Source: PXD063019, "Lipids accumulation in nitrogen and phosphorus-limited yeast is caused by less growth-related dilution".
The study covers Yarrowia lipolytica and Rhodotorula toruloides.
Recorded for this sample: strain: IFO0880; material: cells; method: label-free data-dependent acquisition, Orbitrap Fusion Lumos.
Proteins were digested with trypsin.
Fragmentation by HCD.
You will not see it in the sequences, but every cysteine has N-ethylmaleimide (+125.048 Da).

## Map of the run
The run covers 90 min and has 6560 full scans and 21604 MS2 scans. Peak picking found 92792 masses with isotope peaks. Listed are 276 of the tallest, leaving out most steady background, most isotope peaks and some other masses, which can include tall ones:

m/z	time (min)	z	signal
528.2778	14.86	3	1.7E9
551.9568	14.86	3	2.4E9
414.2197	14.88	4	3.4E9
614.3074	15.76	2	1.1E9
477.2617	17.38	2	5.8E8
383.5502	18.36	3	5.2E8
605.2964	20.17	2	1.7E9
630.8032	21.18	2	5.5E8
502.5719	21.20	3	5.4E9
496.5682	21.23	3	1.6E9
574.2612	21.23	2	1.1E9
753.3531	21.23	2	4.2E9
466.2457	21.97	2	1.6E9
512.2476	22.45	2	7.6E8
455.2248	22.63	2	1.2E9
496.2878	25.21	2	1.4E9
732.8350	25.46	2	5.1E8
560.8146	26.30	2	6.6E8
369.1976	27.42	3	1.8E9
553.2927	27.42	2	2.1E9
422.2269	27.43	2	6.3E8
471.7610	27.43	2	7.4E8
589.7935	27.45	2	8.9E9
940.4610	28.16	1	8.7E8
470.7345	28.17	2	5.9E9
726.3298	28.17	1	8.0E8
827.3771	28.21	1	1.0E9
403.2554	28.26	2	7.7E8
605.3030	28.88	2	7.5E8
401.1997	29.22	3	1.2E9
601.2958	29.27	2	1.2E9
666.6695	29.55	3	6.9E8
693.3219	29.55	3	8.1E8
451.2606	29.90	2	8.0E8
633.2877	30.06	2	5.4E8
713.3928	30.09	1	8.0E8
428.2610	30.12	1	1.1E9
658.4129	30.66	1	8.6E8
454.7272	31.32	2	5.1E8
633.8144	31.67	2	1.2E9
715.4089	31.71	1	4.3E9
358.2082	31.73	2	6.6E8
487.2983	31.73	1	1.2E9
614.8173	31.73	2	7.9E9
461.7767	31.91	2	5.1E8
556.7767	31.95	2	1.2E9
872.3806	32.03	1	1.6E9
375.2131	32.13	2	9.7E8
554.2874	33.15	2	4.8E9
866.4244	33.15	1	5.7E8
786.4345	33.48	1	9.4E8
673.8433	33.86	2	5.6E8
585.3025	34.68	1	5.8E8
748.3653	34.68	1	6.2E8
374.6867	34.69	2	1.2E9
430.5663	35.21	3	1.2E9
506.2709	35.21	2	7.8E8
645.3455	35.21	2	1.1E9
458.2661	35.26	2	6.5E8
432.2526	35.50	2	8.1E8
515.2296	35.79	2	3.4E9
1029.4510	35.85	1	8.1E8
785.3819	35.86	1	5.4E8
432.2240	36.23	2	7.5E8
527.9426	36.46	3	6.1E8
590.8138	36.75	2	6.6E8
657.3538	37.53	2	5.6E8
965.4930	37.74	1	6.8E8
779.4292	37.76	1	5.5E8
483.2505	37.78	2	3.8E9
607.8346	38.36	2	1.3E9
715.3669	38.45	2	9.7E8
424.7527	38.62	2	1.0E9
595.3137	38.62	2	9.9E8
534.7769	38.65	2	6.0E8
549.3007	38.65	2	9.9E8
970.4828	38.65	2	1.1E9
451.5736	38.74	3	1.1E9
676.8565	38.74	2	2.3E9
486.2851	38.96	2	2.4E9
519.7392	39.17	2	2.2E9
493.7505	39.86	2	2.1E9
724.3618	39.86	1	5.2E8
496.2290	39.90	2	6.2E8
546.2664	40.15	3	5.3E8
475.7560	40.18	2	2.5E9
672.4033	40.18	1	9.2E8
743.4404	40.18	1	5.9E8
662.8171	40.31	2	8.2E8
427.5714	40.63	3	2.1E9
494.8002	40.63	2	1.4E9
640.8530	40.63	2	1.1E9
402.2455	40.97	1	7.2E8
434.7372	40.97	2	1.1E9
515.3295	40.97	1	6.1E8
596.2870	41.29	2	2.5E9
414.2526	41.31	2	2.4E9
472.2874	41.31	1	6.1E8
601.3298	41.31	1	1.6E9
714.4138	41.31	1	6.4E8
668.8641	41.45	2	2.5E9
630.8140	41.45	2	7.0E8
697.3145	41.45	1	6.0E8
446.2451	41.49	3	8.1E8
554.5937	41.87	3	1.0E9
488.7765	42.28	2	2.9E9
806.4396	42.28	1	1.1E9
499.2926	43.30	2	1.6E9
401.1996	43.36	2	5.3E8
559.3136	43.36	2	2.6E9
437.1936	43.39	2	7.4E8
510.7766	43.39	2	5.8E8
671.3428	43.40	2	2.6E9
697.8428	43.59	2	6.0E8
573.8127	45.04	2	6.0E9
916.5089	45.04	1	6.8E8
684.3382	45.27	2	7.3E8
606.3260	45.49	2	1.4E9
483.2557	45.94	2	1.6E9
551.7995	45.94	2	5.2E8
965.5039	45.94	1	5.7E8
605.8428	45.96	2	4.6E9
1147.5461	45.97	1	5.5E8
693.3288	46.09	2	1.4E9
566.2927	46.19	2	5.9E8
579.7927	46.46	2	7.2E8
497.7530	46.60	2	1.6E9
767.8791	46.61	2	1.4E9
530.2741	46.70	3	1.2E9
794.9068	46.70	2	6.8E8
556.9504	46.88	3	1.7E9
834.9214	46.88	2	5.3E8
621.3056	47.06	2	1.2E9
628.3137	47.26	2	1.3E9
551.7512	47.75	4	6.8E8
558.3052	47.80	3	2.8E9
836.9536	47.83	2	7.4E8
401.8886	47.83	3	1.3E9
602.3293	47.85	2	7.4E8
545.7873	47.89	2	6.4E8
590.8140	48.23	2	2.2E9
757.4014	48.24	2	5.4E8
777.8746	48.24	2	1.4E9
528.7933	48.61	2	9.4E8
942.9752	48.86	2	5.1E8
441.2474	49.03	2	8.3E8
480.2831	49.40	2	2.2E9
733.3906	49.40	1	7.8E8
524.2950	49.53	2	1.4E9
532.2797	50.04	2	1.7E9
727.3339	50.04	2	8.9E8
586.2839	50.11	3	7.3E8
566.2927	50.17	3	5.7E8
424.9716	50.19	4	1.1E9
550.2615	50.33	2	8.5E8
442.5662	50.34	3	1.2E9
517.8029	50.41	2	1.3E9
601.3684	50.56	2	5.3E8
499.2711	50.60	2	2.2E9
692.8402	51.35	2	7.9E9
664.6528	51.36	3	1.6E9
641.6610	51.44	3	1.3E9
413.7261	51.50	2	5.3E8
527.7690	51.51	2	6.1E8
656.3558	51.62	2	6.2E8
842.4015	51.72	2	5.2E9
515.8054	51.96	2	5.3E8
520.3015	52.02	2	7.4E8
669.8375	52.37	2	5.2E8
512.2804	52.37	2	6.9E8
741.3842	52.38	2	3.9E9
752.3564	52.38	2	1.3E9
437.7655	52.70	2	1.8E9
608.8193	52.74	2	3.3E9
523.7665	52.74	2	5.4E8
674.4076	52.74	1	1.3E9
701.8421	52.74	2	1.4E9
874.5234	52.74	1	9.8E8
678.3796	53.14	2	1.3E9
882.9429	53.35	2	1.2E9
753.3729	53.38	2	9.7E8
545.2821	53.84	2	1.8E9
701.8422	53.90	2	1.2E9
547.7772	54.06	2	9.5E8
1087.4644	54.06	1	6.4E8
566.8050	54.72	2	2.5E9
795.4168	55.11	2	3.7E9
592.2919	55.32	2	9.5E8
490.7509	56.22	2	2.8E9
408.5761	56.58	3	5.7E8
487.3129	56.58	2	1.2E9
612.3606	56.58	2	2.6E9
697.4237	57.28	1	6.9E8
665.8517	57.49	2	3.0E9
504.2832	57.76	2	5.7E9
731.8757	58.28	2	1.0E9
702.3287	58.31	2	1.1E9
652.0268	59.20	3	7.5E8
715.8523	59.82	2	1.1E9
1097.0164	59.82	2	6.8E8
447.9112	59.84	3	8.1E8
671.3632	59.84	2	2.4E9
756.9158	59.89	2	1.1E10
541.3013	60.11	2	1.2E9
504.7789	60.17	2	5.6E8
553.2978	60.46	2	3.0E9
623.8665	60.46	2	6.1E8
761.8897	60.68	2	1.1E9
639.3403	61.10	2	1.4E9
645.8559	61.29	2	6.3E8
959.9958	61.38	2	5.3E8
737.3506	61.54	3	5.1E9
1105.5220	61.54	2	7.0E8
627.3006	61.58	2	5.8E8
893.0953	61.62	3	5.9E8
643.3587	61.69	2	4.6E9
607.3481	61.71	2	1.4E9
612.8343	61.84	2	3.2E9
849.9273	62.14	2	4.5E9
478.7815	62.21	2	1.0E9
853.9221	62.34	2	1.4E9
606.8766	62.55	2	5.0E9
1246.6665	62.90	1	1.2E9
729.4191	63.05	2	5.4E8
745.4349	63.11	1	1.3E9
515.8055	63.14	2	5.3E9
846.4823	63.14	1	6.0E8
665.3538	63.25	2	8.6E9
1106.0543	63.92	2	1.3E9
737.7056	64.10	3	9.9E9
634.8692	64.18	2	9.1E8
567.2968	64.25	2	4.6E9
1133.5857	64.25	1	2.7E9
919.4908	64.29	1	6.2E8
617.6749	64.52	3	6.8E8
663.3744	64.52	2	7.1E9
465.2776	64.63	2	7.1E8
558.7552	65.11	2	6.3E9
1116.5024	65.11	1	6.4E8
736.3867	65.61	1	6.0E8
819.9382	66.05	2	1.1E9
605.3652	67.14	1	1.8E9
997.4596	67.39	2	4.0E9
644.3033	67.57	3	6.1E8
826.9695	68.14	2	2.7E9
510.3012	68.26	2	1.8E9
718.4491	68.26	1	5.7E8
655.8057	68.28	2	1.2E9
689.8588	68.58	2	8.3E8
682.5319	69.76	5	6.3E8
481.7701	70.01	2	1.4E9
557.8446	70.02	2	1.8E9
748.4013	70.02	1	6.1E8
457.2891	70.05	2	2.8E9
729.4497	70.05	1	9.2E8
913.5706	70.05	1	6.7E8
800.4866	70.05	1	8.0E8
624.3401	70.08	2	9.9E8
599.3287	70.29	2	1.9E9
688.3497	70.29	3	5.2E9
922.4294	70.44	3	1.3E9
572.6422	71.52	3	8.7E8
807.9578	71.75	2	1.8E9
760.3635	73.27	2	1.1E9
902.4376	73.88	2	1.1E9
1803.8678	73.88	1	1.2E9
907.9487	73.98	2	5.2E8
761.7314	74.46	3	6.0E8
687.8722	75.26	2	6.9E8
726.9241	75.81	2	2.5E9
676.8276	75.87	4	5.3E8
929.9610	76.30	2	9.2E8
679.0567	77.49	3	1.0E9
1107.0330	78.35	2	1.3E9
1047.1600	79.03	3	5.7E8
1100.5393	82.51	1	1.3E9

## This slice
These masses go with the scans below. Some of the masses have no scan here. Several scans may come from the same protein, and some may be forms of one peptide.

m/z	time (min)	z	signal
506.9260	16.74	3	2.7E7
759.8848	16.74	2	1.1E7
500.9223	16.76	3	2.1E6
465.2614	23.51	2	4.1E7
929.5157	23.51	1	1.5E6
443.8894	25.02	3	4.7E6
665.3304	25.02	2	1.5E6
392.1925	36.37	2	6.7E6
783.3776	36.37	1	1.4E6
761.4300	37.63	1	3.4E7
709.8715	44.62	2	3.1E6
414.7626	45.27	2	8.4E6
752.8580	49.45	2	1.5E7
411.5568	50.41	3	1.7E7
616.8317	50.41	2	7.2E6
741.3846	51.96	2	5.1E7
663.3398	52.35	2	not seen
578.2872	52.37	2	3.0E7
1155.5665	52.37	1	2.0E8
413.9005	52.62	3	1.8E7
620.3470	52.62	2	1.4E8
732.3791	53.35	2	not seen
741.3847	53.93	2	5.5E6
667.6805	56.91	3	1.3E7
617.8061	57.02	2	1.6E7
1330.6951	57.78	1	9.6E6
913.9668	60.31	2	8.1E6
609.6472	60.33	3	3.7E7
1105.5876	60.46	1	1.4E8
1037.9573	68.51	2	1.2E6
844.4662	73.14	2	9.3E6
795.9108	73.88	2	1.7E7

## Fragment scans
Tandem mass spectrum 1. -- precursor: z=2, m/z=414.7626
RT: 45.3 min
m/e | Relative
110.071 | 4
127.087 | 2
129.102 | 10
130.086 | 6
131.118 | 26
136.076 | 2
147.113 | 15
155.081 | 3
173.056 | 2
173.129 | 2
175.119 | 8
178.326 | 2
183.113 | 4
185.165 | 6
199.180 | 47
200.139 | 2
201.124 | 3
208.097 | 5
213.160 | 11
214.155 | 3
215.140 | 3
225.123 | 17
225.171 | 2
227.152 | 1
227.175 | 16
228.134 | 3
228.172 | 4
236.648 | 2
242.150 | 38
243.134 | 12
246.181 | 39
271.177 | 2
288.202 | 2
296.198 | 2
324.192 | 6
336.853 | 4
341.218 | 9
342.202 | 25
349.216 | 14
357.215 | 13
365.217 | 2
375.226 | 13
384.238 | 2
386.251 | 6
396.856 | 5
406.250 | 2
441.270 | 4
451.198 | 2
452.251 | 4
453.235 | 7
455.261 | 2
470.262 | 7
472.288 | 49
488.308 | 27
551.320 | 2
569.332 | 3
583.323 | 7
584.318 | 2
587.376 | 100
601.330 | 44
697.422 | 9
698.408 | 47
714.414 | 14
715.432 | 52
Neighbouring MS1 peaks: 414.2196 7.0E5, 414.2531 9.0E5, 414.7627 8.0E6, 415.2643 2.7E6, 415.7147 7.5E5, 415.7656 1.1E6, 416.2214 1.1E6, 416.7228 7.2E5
Matched peaks: 147.11: y1 | 246.18: y2 | 375.23: y3 | 488.31: y4 | 587.38: y5 | 715.43: y6 | 242.15: b2 | 341.22: b3 | 129.10: y1-H2O | 130.09: y1-NH3 | 228.17: y2-H2O | 357.22: y3-H2O | 697.42: y6-H2O | 698.41: y6-NH3 | 349.22: y6-H2O^2 | 225.12: b2-NH3 | 324.19: b3-NH3 | 214.16: a2 | 406.25: prec-NH3^2 | 185.17: internal VL-CO | 200.14: internal QV-CO | 213.16: internal VL | 215.14: internal LE-CO | 228.13: internal QV | 243.13: internal LE | 342.20: internal VLE | 441.27: internal VLEV | 470.26: internal QVLE
Best candidate: IQVLEVK
Est. probability: 95%

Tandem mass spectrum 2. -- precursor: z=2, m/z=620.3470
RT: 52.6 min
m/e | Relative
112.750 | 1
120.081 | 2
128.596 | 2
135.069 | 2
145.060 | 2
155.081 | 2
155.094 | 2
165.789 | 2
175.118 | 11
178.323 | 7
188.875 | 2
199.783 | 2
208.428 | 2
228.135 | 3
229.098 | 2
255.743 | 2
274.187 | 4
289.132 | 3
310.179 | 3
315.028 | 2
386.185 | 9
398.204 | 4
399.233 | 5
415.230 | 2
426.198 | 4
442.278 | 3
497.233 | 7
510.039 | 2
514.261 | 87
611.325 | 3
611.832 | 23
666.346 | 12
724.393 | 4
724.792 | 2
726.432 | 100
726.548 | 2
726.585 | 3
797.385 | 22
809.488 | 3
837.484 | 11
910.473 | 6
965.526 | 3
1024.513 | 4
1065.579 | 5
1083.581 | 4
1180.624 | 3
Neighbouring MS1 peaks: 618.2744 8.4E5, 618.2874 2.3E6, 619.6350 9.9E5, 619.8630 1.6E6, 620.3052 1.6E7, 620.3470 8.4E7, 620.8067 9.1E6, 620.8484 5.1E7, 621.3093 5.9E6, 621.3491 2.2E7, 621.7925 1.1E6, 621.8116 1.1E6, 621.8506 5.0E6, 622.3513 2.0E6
Matched peaks: 175.12: y1 | 726.43: y6 | 1083.58: y9 | 399.23: b3 | 514.26: b4 | 611.33: b5 | 724.39: b6 | 837.48: b7 | 1065.58: b9 | 289.13: y2-NH3 | 386.19: y3-NH3 | 497.23: b4-NH3 | 809.49: a7 | 611.83: prec-NH3^2 | 229.10: internal PM
Best candidate: RLEDPIIPMR
Est. probability: 99%
Probable co-eluting peptide: SGANLMGADLYK, 2+, precursor 620.31. Ions: 145.06: b2 | 666.35: y6 | 797.39: y7 | 910.47: y8 | 1024.51: y9

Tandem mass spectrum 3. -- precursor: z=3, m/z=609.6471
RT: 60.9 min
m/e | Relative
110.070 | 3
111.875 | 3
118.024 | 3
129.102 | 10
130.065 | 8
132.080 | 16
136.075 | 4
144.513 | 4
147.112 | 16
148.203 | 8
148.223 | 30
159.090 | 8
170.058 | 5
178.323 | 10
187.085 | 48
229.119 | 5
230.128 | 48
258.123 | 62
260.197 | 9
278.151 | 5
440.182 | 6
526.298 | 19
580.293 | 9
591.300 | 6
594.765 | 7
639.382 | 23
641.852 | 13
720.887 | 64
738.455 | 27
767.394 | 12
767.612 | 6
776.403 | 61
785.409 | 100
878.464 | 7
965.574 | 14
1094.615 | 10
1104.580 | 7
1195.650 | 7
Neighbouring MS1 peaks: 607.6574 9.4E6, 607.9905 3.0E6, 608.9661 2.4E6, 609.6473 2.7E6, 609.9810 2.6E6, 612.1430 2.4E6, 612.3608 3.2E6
Matched peaks: 147.11: y1 | 260.20: y2 | 526.30: y4 | 639.38: y5 | 738.46: y6 | 965.57: y8 | 1094.62: y9 | 1195.65: y10 | 641.85: y11^2 | 720.89: y13^2 | 785.41: y14^2 | 258.12: b2 | 129.10: y1-H2O | 776.40: y14-H2O^2 | 230.13: a2 | 110.07: immonium H | 159.09: immonium W
Best candidate: AWEGTSTENLVIHEIK
Est. probability: 99%

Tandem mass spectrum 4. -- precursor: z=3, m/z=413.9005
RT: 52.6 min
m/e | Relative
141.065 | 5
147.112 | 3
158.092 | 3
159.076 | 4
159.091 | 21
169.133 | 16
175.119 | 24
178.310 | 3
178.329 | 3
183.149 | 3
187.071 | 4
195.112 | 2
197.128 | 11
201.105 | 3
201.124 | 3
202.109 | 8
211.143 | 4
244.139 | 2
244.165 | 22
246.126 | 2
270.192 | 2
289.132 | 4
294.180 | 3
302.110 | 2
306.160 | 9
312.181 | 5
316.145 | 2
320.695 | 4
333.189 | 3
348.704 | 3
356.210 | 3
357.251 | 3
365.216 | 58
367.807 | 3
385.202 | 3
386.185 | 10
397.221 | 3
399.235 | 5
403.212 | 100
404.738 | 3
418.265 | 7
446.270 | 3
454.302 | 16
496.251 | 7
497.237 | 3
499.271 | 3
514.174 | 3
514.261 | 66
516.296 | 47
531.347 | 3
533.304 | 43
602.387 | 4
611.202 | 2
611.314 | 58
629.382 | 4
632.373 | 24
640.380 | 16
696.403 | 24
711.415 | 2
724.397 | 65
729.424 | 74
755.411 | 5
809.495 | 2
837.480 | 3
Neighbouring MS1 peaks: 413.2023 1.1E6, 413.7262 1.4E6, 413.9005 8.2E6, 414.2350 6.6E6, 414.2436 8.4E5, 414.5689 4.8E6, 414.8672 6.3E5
Same neutral mass as scan 2, at another charge and at about the same time. Shared peaks include scan 2's b3, b4, b5, b6, b7 and y1.
Matched peaks: 175.12: y1 | 306.16: y2 | 403.21: y3 | 202.11: y3^2 | 516.30: y4 | 629.38: y5 | 270.19: b2 | 399.24: b3 | 514.26: b4 | 611.31: b5 | 724.40: b6 | 837.48: b7 | 158.09: y1-NH3 | 289.13: y2-NH3 | 385.20: y3-H2O | 386.19: y3-NH3 | 499.27: y4-NH3 | 496.25: b4-H2O | 497.24: b4-NH3 | 696.40: a6 | 183.15: internal PI-CO | 211.14: internal PI
Best candidate: RLEDPIIPMR
Est. probability: 99%

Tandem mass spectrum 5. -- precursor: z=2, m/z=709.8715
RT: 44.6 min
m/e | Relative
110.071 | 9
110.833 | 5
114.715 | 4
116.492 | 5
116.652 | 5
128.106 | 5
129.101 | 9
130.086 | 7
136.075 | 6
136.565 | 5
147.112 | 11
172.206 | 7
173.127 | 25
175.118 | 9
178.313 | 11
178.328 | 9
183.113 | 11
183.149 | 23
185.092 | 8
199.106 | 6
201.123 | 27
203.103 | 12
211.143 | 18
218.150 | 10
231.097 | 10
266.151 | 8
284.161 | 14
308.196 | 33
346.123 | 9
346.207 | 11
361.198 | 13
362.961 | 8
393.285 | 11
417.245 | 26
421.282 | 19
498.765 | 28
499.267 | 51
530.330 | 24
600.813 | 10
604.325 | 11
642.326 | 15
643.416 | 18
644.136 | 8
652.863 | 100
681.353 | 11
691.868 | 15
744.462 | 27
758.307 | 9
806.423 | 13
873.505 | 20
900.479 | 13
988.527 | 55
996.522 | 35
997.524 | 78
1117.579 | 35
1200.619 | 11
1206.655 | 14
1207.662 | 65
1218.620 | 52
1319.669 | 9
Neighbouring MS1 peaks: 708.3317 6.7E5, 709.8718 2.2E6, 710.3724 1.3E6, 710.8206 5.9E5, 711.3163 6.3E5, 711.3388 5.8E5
Matched peaks: 147.11: y1 | 218.15: y2 | 346.21: y3 | 417.25: y4 | 530.33: y5 | 643.42: y6 | 744.46: y7 | 873.51: y8 | 988.53: y9 | 1117.58: y10 | 1218.62: y11 | 1319.67: y12 | 201.12: b2 | 129.10: y1-H2O | 130.09: y1-NH3 | 1200.62: y11-H2O | 600.81: y11-H2O^2 | 183.11: b2-H2O | 284.16: b3-H2O | 173.13: a2 | 346.12: internal TED
Best candidate: VTTEDETILAQAK
Est. probability: 99%

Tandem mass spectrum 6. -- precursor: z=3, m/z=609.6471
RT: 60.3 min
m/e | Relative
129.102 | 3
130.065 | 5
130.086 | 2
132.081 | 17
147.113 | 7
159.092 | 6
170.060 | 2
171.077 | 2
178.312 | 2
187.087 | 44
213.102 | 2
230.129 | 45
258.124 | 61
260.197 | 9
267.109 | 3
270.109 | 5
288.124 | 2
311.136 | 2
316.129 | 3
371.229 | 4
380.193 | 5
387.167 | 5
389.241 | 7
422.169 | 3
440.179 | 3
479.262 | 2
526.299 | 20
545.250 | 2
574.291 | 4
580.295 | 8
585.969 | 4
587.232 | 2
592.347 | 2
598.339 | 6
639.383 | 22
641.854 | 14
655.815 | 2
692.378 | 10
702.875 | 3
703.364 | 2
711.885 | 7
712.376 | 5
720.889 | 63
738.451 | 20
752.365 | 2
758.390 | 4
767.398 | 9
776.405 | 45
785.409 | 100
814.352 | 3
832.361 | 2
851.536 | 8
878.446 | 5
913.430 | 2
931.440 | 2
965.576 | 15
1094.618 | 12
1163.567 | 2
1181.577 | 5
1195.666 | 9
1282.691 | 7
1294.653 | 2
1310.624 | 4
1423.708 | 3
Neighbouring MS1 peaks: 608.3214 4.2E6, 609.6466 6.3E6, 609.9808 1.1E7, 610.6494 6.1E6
The same precursor as scan 3. Shared peaks include scan 3's y5, y6, y8, y9, y10, y11^2, y13^2 and y14^2.
Matched peaks: 147.11: y1 | 260.20: y2 | 389.24: y3 | 526.30: y4 | 639.38: y5 | 738.45: y6 | 851.54: y7 | 965.58: y8 | 1094.62: y9 | 1195.67: y10 | 598.34: y10^2 | 1282.69: y11 | 641.85: y11^2 | 692.38: y12^2 | 720.89: y13^2 | 785.41: y14^2 | 878.45: y15^2 | 585.97: y15^3 | 258.12: b2 | 387.17: b3 | 129.10: y1-H2O | 130.09: y1-NH3 | 371.23: y3-H2O | 711.89: y13-H2O^2 | 712.38: y13-NH3^2 | 776.41: y14-H2O^2 | 230.13: a2 | 267.11: internal HE | 316.13: internal WE | 380.19: internal IHE | 479.26: internal VIHE | 159.09: immonium W
Best candidate: AWEGTSTENLVIHEIK
Est. probability: 99%

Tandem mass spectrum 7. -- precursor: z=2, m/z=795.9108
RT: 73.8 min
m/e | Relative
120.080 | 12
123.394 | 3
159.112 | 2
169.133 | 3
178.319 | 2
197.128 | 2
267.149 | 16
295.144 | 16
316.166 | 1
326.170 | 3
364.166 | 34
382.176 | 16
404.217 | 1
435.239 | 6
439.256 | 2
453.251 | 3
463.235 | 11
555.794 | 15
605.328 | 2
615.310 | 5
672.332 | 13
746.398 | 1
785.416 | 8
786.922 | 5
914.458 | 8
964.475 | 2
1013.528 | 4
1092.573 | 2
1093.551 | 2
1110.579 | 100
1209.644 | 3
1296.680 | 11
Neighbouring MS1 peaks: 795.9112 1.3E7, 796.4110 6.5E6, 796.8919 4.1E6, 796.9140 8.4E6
Matched peaks: 404.22: y4 | 615.31: y6 | 672.33: y7 | 785.42: y8 | 914.46: y9 | 1013.53: y10 | 1110.58: y11 | 555.79: y11^2 | 1209.64: y12 | 605.33: y12^2 | 1296.68: y13 | 295.14: b2 | 382.18: b3 | 1092.57: y11-H2O | 1093.55: y11-NH3 | 364.17: b3-H2O | 463.24: b4-H2O | 267.15: a2 | 169.13: internal VP-CO | 197.13: internal VP | 326.17: internal PVE | 439.26: internal PVEL | 120.08: immonium F
Best candidate: FFSVPVELGPNGAEK
Est. probability: 99%

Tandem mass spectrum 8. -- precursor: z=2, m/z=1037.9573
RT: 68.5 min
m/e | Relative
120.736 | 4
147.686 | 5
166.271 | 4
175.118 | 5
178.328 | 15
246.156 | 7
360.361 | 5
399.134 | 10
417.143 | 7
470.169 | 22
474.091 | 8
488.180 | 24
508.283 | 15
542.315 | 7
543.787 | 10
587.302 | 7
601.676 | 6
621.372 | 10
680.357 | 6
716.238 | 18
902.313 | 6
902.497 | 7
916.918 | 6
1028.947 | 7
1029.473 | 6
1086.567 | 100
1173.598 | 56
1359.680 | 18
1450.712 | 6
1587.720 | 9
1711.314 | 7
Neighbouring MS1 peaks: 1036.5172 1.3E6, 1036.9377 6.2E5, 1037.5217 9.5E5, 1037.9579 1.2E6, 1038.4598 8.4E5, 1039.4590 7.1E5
Matched peaks: 175.12: y1 | 246.16: y2 | 508.28: y4 | 621.37: y5 | 1086.57: y10 | 543.79: y10^2 | 1173.60: y11 | 587.30: y11^2 | 1359.68: y12 | 1587.72: y13 | 417.14: b3 | 488.18: b4 | 716.24: b5 | 902.31: b6 | 399.13: b3-H2O | 470.17: b4-H2O | 1028.95: prec-H2O^2
Best candidate: CTSACWSPSGSHIYVAR
Est. probability: 99%

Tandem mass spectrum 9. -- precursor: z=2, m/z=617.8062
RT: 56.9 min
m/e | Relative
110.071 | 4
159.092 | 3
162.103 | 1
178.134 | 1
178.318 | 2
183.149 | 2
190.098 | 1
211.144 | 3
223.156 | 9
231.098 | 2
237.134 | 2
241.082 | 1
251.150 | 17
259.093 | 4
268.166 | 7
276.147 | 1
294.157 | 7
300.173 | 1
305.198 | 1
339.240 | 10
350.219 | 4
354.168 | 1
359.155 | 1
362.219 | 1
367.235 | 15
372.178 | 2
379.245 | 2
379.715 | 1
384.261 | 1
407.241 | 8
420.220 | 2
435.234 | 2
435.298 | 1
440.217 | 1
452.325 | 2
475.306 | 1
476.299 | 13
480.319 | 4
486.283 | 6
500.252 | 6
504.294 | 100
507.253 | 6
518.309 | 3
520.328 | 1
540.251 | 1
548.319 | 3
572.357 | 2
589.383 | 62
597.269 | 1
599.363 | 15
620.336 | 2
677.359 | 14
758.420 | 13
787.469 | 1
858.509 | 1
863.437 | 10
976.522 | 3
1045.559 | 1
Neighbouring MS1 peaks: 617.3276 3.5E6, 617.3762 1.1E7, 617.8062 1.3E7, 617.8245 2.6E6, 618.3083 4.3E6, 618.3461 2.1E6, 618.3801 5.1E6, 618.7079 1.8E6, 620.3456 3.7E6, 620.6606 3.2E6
Matched peaks: 420.22: y4 | 507.25: y5 | 620.34: y6 | 677.36: y7 | 863.44: y8 | 976.52: y9 | 259.09: b2 | 372.18: b3 | 241.08: b2-H2O | 354.17: b3-H2O | 540.25: b4-H2O | 597.27: b5-H2O | 231.10: a2 | 159.09: immonium W
Best candidate: EELWGLSGTSR
Est. probability: 90%

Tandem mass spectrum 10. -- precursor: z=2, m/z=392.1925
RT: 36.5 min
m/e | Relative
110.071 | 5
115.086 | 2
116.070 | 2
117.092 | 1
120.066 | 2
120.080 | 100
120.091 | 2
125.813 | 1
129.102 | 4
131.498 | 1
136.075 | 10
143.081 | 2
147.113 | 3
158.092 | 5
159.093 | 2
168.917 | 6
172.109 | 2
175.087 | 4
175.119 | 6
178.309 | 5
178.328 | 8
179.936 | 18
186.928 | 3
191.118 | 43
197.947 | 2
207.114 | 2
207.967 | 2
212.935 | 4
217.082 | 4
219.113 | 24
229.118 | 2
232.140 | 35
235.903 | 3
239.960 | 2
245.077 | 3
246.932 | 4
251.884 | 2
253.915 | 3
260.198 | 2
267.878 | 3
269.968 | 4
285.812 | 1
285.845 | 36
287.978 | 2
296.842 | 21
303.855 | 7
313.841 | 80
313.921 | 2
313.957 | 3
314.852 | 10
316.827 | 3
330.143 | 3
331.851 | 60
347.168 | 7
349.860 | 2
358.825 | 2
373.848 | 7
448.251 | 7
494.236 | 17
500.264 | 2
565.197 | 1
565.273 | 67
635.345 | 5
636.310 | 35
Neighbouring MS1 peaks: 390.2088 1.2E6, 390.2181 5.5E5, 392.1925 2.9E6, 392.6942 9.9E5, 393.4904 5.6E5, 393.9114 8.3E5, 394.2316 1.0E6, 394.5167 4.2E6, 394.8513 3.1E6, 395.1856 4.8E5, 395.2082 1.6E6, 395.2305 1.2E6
Matched peaks: 175.12: y1 | 232.14: y2 | 347.17: y3 | 494.24: y4 | 565.27: y5 | 636.31: y6 | 219.11: b2 | 158.09: y1-NH3 | 330.14: y3-NH3 | 191.12: a2 | 115.09: internal AA-CO | 143.08: internal AA | 120.08: immonium F
Best candidate: FAAFDGR
Est. probability: 95%

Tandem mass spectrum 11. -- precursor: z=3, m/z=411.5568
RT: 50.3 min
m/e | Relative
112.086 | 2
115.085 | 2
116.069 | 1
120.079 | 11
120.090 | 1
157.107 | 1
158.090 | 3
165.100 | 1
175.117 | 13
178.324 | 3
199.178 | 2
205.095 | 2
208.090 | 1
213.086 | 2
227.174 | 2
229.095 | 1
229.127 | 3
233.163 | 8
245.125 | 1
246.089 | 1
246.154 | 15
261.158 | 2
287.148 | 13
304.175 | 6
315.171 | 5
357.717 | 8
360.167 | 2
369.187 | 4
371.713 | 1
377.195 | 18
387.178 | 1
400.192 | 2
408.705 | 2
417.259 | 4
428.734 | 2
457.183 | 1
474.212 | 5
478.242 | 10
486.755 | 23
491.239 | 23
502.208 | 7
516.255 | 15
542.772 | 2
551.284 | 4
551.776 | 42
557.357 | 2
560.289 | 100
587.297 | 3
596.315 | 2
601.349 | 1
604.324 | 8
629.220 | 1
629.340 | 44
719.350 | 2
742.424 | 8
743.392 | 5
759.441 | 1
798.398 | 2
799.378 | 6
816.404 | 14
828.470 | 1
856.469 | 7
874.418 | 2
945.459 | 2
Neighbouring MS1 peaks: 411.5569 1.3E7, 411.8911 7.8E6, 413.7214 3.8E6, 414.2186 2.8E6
Matched peaks: 175.12: y1 | 246.15: y2 | 377.20: y3 | 491.24: y4 | 604.32: y5 | 719.35: y6 | 816.40: y7 | 408.71: y7^2 | 486.76: y8^2 | 560.29: y9^2 | 261.16: b2 | 417.26: b3 | 629.34: b5 | 315.17: b5^2 | 742.42: b6 | 371.71: b6^2 | 856.47: b7 | 428.73: b7^2 | 157.11: y1-H2O | 158.09: y1-NH3 | 229.13: y2-NH3 | 360.17: y3-NH3 | 474.21: y4-NH3 | 587.30: y5-NH3 | 798.40: y7-H2O | 799.38: y7-NH3 | 400.19: y7-NH3^2 | 478.24: y8-NH3^2 | 551.28: y9-H2O^2 | 551.78: y9-NH3^2 | 233.16: a2 | 601.35: a5 | 828.47: a7 | 213.09: internal PD | 246.09: internal NM | 304.18: internal FR | 369.19: internal RPD | 516.26: internal FRPD | 112.09: immonium R-NH3 | 120.08: immonium F
Best candidate: LFRPDLNMAR
Est. probability: 99%

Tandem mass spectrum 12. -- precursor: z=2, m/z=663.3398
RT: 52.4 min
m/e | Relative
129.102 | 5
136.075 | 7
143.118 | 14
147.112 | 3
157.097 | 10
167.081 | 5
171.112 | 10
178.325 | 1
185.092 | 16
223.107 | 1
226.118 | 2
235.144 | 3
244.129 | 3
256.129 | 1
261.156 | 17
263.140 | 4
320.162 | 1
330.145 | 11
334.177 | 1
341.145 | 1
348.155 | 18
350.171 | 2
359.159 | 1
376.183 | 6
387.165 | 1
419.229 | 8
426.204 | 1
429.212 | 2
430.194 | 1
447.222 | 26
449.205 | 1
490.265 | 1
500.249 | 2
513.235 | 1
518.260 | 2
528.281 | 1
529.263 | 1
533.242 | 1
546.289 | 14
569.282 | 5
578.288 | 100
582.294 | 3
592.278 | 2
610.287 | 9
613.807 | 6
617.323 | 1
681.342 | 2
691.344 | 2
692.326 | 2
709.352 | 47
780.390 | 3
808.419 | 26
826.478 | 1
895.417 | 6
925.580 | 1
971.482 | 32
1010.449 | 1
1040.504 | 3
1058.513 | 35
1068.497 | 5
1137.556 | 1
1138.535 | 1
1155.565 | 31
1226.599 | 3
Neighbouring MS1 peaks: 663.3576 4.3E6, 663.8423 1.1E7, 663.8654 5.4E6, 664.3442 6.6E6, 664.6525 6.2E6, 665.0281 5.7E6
Matched peaks: 147.11: y1 | 261.16: y2 | 376.18: y3 | 447.22: y4 | 546.29: y5 | 709.35: y6 | 808.42: y7 | 971.48: y8 | 1058.51: y9 | 1155.57: y10 | 578.29: y10^2 | 1226.60: y11 | 613.81: y11^2 | 171.11: b2 | 518.26: b5 | 617.32: b6 | 780.39: b7 | 129.10: y1-H2O | 244.13: y2-NH3 | 359.16: y3-NH3 | 429.21: y4-H2O | 430.19: y4-NH3 | 528.28: y5-H2O | 529.26: y5-NH3 | 691.34: y6-H2O | 692.33: y6-NH3 | 1040.50: y9-H2O | 1137.56: y10-H2O | 1138.54: y10-NH3 | 569.28: y10-H2O^2 | 500.25: b5-H2O | 143.12: a2 | 490.27: a5 | 157.10: internal PS-CO | 167.08: internal PS-H2O | 185.09: internal PS | 235.14: internal YV-CO | 256.13: internal APS | 263.14: internal YV | 330.15: internal PSY-H2O | 334.18: internal YVA | 348.16: internal PSY | 350.17: internal SYV | 426.20: internal YVY | 449.21: internal YVAD | 513.24: internal SYVY | 610.29: internal PSYVY | 136.08: immonium Y
Best candidate: VAPSYVYVADNK
Est. probability: 99%

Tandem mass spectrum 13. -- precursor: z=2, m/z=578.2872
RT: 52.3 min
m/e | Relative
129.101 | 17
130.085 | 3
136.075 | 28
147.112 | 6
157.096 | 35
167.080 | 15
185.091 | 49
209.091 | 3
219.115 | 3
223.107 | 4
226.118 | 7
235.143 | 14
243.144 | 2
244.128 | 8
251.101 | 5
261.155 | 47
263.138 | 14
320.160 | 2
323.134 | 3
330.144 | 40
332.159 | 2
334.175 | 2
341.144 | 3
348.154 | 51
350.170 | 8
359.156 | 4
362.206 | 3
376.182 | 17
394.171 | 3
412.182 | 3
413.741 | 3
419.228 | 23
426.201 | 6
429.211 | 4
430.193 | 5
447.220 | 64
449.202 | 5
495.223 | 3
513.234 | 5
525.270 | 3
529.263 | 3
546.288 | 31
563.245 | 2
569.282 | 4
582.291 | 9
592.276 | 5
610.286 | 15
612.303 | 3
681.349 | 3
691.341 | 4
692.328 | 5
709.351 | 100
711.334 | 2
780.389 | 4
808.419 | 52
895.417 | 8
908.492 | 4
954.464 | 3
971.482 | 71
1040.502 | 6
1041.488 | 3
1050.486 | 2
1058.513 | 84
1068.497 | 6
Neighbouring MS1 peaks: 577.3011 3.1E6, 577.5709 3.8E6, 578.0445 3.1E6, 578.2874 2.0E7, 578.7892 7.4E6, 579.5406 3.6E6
Relative to scan 12, the neutral mass is about 170.11 Da lighter. Shared peaks include scan 12's y1, y2, y3, y5, y7, y8 and y9. Shifted by that mass: scan 12's b5 to 348.15 (b3 here), b6 to 447.22 (b4 here), b7 to 610.29 (b5 here).
Matched peaks: 147.11: y1 | 261.16: y2 | 376.18: y3 | 546.29: y5 | 808.42: y7 | 971.48: y8 | 1058.51: y9 | 185.09: b2 | 348.15: b3 | 447.22: b4 | 610.29: b5 | 709.35: b6 | 780.39: b7 | 895.42: b8 | 129.10: y1-H2O | 130.09: y1-NH3 | 243.14: y2-H2O | 244.13: y2-NH3 | 359.16: y3-NH3 | 430.19: y4-NH3 | 529.26: y5-NH3 | 692.33: y6-NH3 | 1040.50: y9-H2O | 1041.49: y9-NH3 | 167.08: b2-H2O | 330.14: b3-H2O | 429.21: b4-H2O | 592.28: b5-H2O | 691.34: b6-H2O | 157.10: a2 | 320.16: a3 | 419.23: a4 | 582.29: a5 | 569.28: prec-H2O^2 | 223.11: internal SY-CO | 235.14: internal YV-CO | 251.10: internal SY | 263.14: internal YV | 332.16: internal SYV-H2O | 334.18: internal YVA | 350.17: internal SYV | 362.21: internal VYV | 426.20: internal YVY | 449.20: internal YVAD | 513.23: internal SYVY | 525.27: internal YVYV | 136.08: immonium Y
Best candidate: PSYVYVADNK
Est. probability: 99%

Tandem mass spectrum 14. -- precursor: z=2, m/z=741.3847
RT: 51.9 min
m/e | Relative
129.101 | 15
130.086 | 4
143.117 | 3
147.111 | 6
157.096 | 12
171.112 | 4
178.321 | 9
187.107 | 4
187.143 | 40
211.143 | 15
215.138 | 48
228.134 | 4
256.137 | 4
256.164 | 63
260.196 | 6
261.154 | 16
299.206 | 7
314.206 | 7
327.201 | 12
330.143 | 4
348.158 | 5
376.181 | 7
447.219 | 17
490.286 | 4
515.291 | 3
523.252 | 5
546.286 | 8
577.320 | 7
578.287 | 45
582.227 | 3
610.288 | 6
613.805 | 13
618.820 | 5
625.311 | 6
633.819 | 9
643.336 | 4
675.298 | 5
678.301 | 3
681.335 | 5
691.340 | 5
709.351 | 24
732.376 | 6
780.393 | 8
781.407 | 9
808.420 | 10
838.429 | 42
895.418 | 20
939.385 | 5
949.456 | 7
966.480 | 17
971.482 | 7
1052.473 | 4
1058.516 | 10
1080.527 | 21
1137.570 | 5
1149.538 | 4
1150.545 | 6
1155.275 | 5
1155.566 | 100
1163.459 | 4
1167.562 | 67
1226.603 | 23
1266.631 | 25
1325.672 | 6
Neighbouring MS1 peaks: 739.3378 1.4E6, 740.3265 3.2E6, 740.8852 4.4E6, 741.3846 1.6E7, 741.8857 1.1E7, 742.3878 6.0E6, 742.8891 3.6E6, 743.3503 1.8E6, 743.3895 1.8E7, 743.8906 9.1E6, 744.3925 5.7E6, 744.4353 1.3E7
Relative to scan 12, this peptide measures about 156.09 Da heavier. Recurring here: scan 12's y6, y7, y8, y9, y10, y10^2, y11 and y11^2. Moved by the same mass: scan 12's b2 to 327.20 (b4 here).
Matched peaks: 147.11: y1 | 261.15: y2 | 376.18: y3 | 447.22: y4 | 546.29: y5 | 709.35: y6 | 808.42: y7 | 971.48: y8 | 1058.52: y9 | 1155.57: y10 | 578.29: y10^2 | 1226.60: y11 | 613.81: y11^2 | 1325.67: y12 | 157.10: b2 | 256.16: b3 | 327.20: b4 | 130.09: y1-NH3 | 691.34: y6-H2O | 1137.57: y10-H2O | 129.10: a2 | 299.21: a4 | 732.38: prec-H2O^2 | 143.12: internal VA-CO | 171.11: internal VA | 330.14: internal PSY-H2O | 348.16: internal PSY | 610.29: internal PSYVY
Best candidate: GVVAPSYVYVADNK
Est. probability: 99%

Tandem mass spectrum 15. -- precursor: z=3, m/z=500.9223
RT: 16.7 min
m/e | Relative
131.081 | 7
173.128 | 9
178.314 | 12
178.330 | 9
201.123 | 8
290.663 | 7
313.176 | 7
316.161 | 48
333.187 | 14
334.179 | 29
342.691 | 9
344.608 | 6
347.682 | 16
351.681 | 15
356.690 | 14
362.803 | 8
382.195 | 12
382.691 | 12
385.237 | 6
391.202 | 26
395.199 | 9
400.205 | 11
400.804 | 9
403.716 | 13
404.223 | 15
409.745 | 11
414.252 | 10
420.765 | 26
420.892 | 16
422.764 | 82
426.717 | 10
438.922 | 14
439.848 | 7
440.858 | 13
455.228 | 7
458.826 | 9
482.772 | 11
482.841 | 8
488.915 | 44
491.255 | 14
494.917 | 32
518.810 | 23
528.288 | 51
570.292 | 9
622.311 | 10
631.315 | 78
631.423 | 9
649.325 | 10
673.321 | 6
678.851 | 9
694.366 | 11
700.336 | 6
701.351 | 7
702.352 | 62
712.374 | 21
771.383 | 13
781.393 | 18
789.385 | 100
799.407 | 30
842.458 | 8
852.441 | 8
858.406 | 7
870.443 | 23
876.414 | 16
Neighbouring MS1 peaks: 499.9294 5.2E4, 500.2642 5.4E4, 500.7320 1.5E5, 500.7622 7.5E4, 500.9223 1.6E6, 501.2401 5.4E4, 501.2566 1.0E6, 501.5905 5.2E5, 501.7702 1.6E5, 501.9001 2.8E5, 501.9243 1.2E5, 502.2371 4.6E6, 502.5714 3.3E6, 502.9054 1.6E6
Matched peaks: 333.19: y3 | 404.22: y4 | 491.26: y5 | 631.32: y7 | 316.16: y7^2 | 702.35: y8 | 351.68: y8^2 | 789.39: y9 | 395.20: y9^2 | 876.41: y10 | 622.31: y13^2 | 678.85: y14^2 | 528.29: b5 | 313.18: b6^2 | 712.37: b7 | 356.69: b7^2 | 799.41: b8 | 400.21: b8^2 | 870.44: b9 | 771.38: y9-H2O | 858.41: y10-H2O | 694.37: b7-H2O | 347.68: b7-H2O^2 | 781.39: b8-H2O | 391.20: b8-H2O^2 | 852.44: b9-H2O | 426.72: b9-H2O^2 | 455.23: b10-H2O^2 | 494.92: prec-H2O^3
Best candidate: SGLRNPSSAGT(-h2o)SAGTR
Est. probability: 80%

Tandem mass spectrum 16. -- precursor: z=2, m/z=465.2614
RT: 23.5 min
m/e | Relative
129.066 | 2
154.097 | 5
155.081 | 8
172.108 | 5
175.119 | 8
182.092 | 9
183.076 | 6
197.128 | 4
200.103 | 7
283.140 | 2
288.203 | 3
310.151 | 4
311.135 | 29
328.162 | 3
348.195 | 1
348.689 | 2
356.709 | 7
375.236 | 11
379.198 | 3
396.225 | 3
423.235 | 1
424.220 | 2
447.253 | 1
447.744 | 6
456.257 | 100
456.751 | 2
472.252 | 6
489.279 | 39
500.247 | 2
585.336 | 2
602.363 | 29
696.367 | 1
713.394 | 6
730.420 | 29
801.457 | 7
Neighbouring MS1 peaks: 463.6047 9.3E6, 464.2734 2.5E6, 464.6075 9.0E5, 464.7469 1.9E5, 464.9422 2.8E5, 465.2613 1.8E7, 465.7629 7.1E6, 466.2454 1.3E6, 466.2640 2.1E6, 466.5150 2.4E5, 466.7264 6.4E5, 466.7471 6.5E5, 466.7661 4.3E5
Matched peaks: 175.12: y1 | 288.20: y2 | 375.24: y3 | 489.28: y4 | 602.36: y5 | 730.42: y6 | 801.46: y7 | 200.10: b2 | 328.16: b3 | 472.25: y4-NH3 | 585.34: y5-NH3 | 713.39: y6-NH3 | 356.71: y6-H2O^2 | 182.09: b2-H2O | 183.08: b2-NH3 | 310.15: b3-H2O | 311.14: b3-NH3 | 423.24: b4-H2O | 424.22: b4-NH3 | 172.11: a2 | 456.26: prec-H2O^2 | 456.75: prec-NH3^2
Best candidate: QAQINSIR
Est. probability: 99%

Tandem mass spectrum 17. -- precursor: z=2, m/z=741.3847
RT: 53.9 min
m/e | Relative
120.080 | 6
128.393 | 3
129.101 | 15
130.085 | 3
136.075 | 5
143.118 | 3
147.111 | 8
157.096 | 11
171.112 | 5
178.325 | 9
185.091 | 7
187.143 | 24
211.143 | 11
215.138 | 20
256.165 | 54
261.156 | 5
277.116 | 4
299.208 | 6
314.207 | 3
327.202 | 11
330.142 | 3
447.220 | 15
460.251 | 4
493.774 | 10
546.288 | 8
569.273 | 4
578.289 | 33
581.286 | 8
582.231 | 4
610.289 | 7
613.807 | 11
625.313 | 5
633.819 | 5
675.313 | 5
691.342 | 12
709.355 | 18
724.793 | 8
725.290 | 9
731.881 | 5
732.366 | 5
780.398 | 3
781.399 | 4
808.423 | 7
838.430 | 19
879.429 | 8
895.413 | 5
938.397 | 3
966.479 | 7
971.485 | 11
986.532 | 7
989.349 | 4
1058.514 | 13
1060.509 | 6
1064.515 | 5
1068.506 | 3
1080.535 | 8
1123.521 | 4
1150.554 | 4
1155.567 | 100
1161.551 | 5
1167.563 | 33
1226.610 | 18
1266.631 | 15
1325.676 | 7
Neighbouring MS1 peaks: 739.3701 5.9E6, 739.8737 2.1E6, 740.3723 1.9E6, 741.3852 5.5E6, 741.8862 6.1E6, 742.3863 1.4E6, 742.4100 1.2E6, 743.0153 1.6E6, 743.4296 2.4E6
The same precursor as scan 14, but 2 min later. Recurring here: scan 14's y7, y8, y9, y10, y10^2, y11, y11^2 and y12.
Matched peaks: 147.11: y1 | 261.16: y2 | 447.22: y4 | 546.29: y5 | 709.36: y6 | 808.42: y7 | 971.49: y8 | 1058.51: y9 | 1155.57: y10 | 578.29: y10^2 | 1226.61: y11 | 613.81: y11^2 | 1325.68: y12 | 157.10: b2 | 256.17: b3 | 327.20: b4 | 130.09: y1-NH3 | 691.34: y6-H2O | 129.10: a2 | 299.21: a4 | 143.12: internal VA-CO | 171.11: internal VA | 185.09: internal PS | 610.29: internal PSYVY | 136.08: immonium Y
Best candidate: GVVAPSYVYVADNK
Est. probability: 99%

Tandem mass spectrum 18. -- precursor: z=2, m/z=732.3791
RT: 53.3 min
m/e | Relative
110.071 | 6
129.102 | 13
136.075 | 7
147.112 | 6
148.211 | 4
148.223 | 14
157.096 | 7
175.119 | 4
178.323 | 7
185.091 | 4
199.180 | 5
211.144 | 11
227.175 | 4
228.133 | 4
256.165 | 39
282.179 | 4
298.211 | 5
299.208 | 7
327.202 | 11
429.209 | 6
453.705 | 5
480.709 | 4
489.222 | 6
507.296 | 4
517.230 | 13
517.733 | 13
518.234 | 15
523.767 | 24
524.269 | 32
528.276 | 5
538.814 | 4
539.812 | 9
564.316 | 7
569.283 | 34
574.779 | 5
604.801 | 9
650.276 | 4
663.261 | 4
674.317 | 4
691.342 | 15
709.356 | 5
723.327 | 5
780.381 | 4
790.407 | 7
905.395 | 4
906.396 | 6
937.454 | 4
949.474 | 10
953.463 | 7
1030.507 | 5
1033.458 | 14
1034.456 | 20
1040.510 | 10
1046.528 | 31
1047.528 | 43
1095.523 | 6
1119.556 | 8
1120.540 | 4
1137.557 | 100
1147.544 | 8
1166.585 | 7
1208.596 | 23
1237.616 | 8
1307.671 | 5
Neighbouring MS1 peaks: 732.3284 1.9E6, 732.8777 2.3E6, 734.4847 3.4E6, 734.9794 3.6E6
Compared with scan 14, the neutral mass is about 18.01 Da lighter. Recurring here: scan 14's b2, b3, b4 and y1. Moved by the same mass: scan 14's y4 to 429.21, y5 to 528.28, y6 to 691.34, y7 to 790.41, y8 to 953.46.
Matched peaks: 147.11: y1 | 429.21: y4 | 528.28: y5 | 691.34: y6 | 790.41: y7 | 953.46: y8 | 1040.51: y9 | 1137.56: y10 | 569.28: y10^2 | 1208.60: y11 | 604.80: y11^2 | 1307.67: y12 | 157.10: b2 | 256.17: b3 | 327.20: b4 | 674.32: y6-NH3 | 1119.56: y10-H2O | 1120.54: y10-NH3 | 129.10: a2 | 299.21: a4 | 185.09: internal PS | 709.36: internal PSYVYV | 136.08: immonium Y
Best candidate: GVVAPSYVYVAD(-h2o)NK
Est. probability: 85%

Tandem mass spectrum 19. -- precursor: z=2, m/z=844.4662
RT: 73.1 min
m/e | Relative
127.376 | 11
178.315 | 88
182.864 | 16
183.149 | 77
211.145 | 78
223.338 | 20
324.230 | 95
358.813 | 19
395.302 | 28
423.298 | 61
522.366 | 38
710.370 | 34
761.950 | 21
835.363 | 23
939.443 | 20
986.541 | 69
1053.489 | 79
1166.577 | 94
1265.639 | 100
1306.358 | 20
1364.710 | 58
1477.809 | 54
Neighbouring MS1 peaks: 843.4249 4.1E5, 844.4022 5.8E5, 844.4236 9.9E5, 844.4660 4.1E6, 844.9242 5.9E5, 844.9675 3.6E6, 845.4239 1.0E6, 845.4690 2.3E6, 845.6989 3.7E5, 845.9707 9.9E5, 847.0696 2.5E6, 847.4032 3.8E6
Matched peaks: 710.37: y6 | 939.44: y8 | 1053.49: y9 | 1166.58: y10 | 1265.64: y11 | 1364.71: y12 | 211.15: b2 | 324.23: b3 | 423.30: b4 | 522.37: b5 | 183.15: a2 | 395.30: a4
Best candidate: PILVVLNNDGYTIEK
Est. probability: 99%

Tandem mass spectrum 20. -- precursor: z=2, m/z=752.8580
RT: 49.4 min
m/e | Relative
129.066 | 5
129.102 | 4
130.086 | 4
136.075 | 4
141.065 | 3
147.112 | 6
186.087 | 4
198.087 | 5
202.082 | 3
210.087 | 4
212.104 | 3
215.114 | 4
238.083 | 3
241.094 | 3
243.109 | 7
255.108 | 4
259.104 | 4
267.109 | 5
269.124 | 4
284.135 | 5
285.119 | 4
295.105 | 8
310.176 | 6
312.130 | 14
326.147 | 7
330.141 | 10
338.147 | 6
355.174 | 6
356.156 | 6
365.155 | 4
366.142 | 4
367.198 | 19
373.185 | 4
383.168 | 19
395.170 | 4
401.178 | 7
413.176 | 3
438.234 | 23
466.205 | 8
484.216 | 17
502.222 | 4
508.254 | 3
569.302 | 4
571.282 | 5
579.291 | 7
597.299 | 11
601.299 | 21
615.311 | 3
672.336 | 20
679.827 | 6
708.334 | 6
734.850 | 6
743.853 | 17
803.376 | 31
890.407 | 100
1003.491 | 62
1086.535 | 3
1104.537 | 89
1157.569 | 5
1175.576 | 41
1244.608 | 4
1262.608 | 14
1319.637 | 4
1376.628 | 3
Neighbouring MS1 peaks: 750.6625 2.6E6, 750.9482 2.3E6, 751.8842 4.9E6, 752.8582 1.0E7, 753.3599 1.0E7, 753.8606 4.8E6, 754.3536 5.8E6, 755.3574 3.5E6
Matched peaks: 147.11: y1 | 310.18: y2 | 367.20: y3 | 438.23: y4 | 601.30: y5 | 672.34: y6 | 803.38: y7 | 890.41: y8 | 1003.49: y9 | 1104.54: y10 | 1175.58: y11 | 1262.61: y12 | 1319.64: y13 | 129.07: b2 | 186.09: b3 | 243.11: b4 | 330.14: b5 | 401.18: b6 | 502.22: b7 | 615.31: b8 | 129.10: y1-H2O | 130.09: y1-NH3 | 1086.54: y10-H2O | 1157.57: y11-H2O | 579.29: y11-H2O^2 | 1244.61: y12-H2O | 679.83: y14-H2O^2 | 708.33: y15-H2O^2 | 312.13: b5-H2O | 383.17: b6-H2O | 484.22: b7-H2O | 597.30: b8-H2O | 215.11: a4 | 373.19: a6 | 743.85: prec-H2O^2 | 202.08: internal GGS | 259.10: internal GGGS | 136.08: immonium Y
Best candidate: AGGGSATLSMAYAGYK
Est. probability: 99%

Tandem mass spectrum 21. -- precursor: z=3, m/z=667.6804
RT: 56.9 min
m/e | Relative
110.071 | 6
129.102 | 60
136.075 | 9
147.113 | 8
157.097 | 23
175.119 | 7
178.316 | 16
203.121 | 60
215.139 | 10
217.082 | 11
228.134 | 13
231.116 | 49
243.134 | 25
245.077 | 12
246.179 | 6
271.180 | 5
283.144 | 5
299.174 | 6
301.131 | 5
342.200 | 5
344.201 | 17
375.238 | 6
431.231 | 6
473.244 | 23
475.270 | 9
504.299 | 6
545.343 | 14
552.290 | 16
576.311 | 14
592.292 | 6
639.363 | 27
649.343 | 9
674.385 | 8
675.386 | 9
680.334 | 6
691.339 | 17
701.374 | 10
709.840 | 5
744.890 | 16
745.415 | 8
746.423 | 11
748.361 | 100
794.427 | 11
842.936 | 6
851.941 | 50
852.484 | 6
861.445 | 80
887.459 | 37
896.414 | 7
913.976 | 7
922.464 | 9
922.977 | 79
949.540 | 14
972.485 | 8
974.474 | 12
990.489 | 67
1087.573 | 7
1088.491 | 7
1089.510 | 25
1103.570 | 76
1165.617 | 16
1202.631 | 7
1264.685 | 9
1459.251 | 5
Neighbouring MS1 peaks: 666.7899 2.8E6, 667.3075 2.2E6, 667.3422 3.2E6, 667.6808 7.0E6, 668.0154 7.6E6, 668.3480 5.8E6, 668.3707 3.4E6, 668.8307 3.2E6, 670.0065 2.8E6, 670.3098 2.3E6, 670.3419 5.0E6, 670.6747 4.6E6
Matched peaks: 147.11: y1 | 246.18: y2 | 852.48: y8 | 949.54: y9 | 475.27: y9^2 | 1165.62: y11 | 1264.69: y12 | 701.37: y13^2 | 744.89: y14^2 | 794.43: y15^2 | 851.94: y16^2 | 887.46: y17^2 | 922.98: y18^2 | 157.10: b2 | 228.13: b3 | 299.17: b4 | 842.94: y16-H2O^2 | 913.98: y18-H2O^2 | 129.10: a2 | 271.18: a4 | 110.07: immonium H | 136.08: immonium Y
Best candidate: GVAADVSHVDTPAITTGYVK
Est. probability: 99%
Probable co-eluting peptide: MVLELGDNSTVR, 2+, precursor 667.34. Ions: 175.12: y1 | 231.12: b2 | 344.20: b3 | 375.24: y3 | 473.24: b4 | 576.31: y5 | 691.34: y6 | 748.36: y7 | 861.45: y8 | 990.49: y9 | 1103.57: y10

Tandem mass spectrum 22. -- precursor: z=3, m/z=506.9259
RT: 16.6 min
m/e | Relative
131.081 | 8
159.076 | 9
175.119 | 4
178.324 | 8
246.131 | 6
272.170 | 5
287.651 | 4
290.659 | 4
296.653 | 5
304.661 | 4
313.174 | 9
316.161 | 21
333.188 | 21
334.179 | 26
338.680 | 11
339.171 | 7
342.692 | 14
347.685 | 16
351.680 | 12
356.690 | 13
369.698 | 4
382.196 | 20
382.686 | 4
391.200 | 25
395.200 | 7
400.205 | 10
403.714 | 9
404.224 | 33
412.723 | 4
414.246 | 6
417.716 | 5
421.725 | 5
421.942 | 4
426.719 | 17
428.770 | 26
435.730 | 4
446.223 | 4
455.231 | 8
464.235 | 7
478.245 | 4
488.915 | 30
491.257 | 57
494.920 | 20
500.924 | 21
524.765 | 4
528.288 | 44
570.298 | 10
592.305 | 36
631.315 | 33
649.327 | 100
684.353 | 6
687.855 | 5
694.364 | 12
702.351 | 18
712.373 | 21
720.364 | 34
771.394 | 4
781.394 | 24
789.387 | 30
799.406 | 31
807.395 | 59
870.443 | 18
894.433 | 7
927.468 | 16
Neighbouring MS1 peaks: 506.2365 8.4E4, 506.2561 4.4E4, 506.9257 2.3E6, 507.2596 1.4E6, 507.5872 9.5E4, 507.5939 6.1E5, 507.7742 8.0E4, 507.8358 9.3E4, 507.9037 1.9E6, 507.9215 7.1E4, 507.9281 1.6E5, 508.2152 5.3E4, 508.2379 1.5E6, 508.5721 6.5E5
Matched peaks: 175.12: y1 | 333.19: y3 | 404.22: y4 | 491.26: y5 | 246.13: y5^2 | 592.31: y6 | 296.65: y6^2 | 649.33: y7 | 720.36: y8 | 807.40: y9 | 894.43: y10 | 631.32: y13^2 | 687.86: y14^2 | 414.25: b4 | 528.29: b5 | 313.17: b6^2 | 712.37: b7 | 356.69: b7^2 | 799.41: b8 | 400.21: b8^2 | 870.44: b9 | 435.73: b9^2 | 927.47: b10 | 464.24: b10^2 | 316.16: y3-NH3 | 287.65: y6-H2O^2 | 702.35: y8-H2O | 351.68: y8-H2O^2 | 789.39: y9-H2O | 395.20: y9-H2O^2 | 304.66: b6-NH3^2 | 694.36: b7-H2O | 347.69: b7-H2O^2 | 781.39: b8-H2O | 391.20: b8-H2O^2 | 426.72: b9-H2O^2 | 455.23: b10-H2O^2 | 500.92: prec-H2O^3 | 131.08: internal SA-CO | 159.08: internal SA
Best candidate: SGLRNPSSAGTSAGTR
Est. probability: 99%

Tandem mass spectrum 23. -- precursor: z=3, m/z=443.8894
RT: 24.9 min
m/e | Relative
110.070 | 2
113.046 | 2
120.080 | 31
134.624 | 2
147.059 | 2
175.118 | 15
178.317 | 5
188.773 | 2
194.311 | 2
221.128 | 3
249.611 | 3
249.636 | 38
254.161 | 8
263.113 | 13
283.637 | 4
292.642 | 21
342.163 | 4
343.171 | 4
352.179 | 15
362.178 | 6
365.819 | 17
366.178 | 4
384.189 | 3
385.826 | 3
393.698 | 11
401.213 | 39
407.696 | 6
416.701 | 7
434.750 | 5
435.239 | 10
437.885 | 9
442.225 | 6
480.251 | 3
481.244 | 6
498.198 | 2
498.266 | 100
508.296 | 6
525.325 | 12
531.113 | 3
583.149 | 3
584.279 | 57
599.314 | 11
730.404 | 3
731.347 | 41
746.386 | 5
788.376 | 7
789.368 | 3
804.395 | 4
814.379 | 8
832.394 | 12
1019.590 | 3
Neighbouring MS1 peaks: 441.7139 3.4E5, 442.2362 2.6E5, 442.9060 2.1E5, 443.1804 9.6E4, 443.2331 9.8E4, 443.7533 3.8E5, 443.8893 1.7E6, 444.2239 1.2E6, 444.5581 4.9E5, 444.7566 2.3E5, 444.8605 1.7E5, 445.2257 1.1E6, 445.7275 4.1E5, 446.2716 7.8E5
Matched peaks: 175.12: y1 | 401.21: y3 | 498.27: y4 | 249.64: y4^2 | 599.31: y5 | 746.39: y6 | 254.16: b2 | 584.28: b5 | 292.64: b5^2 | 731.35: b6 | 366.18: b6^2 | 832.39: b7 | 416.70: b7^2 | 384.19: y3-NH3 | 480.25: y4-H2O | 481.24: y4-NH3 | 283.64: b5-H2O^2 | 814.38: b7-H2O | 407.70: b7-H2O^2 | 804.40: a7 | 437.89: prec-H2O^3 | 120.08: immonium F
Best candidate: PRQSDFTPPER
Est. probability: 99%

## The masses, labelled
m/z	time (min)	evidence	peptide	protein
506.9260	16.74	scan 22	SGLRNPSSAGTSAGTR	Lon protease homolog, mitochondrial (A0A0K3C6Q9)
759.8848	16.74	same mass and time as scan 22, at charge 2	SGLRNPSSAGTSAGTR	Lon protease homolog, mitochondrial (A0A0K3C6Q9)
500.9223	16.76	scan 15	SGLRNPSSAGT(-h2o)SAGTR (uncertain)	Lon protease homolog, mitochondrial (A0A0K3C6Q9), if the peptide is right
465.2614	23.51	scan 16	QAQINSIR	Thiamine diphosphate-binding fold (A0A2T0A4U6)
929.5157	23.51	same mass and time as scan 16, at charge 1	QAQINSIR	Thiamine diphosphate-binding fold (A0A2T0A4U6)
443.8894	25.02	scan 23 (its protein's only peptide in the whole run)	PRQSDFTPPER	Galactokinase (A0A2T0AAD8) (rests on one peptide)
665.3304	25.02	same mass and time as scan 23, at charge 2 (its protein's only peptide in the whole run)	PRQSDFTPPER	Galactokinase (A0A2T0AAD8) (rests on one peptide)
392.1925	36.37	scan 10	FAAFDGR	WD40-repeat-containing domain protein (A0A2T0A943)
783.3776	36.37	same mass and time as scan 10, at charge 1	FAAFDGR	WD40-repeat-containing domain protein (A0A2T0A943)
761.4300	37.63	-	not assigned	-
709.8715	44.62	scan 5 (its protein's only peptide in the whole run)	VTTEDETILAQAK	Nitrate reductase [NADPH] (A0A061AT42) (rests on one peptide)
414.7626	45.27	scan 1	IQVLEVK	Thiamine diphosphate-binding fold (A0A2T0A4U6)
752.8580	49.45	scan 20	AGGGSATLSMAYAGYK	malate dehydrogenase (A0A2S9ZZA5)
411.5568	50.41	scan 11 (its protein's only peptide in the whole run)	LFRPDLNMAR	branched-chain-amino-acid transaminase (A0A0K3CHZ8) (rests on one peptide)
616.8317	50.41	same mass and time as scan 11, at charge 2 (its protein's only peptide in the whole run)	LFRPDLNMAR	branched-chain-amino-acid transaminase (A0A0K3CHZ8) (rests on one peptide)
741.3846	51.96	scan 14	GVVAPSYVYVADNK	malate dehydrogenase (A0A2S9ZZA5)
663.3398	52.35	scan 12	VAPSYVYVADNK	malate dehydrogenase (A0A2S9ZZA5)
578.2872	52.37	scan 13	PSYVYVADNK	malate dehydrogenase (A0A2S9ZZA5)
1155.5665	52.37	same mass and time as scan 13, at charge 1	PSYVYVADNK	malate dehydrogenase (A0A2S9ZZA5)
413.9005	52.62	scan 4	RLEDPIIPMR	Thiamine diphosphate-binding fold (A0A2T0A4U6)
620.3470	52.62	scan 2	RLEDPIIPMR	Thiamine diphosphate-binding fold (A0A2T0A4U6)
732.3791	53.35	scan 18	GVVAPSYVYVAD(-h2o)NK	malate dehydrogenase (A0A2S9ZZA5)
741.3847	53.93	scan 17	GVVAPSYVYVADNK	malate dehydrogenase (A0A2S9ZZA5)
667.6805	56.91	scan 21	GVAADVSHVDTPAITTGYVK	malate dehydrogenase (A0A2S9ZZA5)
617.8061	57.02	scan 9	EELWGLSGTSR	WD40-repeat-containing domain protein (A0A2T0A943)
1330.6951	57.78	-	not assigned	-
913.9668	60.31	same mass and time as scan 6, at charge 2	AWEGTSTENLVIHEIK	WD40-repeat-containing domain protein (A0A2T0A943)
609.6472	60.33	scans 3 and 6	AWEGTSTENLVIHEIK	WD40-repeat-containing domain protein (A0A2T0A943)
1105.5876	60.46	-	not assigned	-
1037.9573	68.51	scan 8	CTSACWSPSGSHIYVAR	WD40-repeat-containing domain protein (A0A2T0A943)
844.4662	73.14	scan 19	PILVVLNNDGYTIEK	Thiamine diphosphate-binding fold (A0A2T0A4U6)
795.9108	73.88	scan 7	FFSVPVELGPNGAEK	malate dehydrogenase (A0A2S9ZZA5)

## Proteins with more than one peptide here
- Scans 1, 2, 4, 16 and 19: 4 peptides of Thiamine diphosphate-binding fold (AAT19DRAFT_15791, A0A2T0A4U6). These scans cover residues 134-141, 282-291, 582-596 and 655-661 of its 684 residues.
- Scans 3, 6, 8, 9 and 10: 4 peptides of WD40-repeat-containing domain protein (AAT19DRAFT_14871, A0A2T0A943). These scans cover residues 168-178, 409-415, 423-439 and 570-585 of its 588 residues.
- Scans 7, 12, 13, 14, 17, 18, 20 and 21: 6 peptides of malate dehydrogenase (AAT19DRAFT_10614, A0A2S9ZZA5). These scans cover residues 45-64, 231-246, 261-274 and 286-300 of its 338 residues.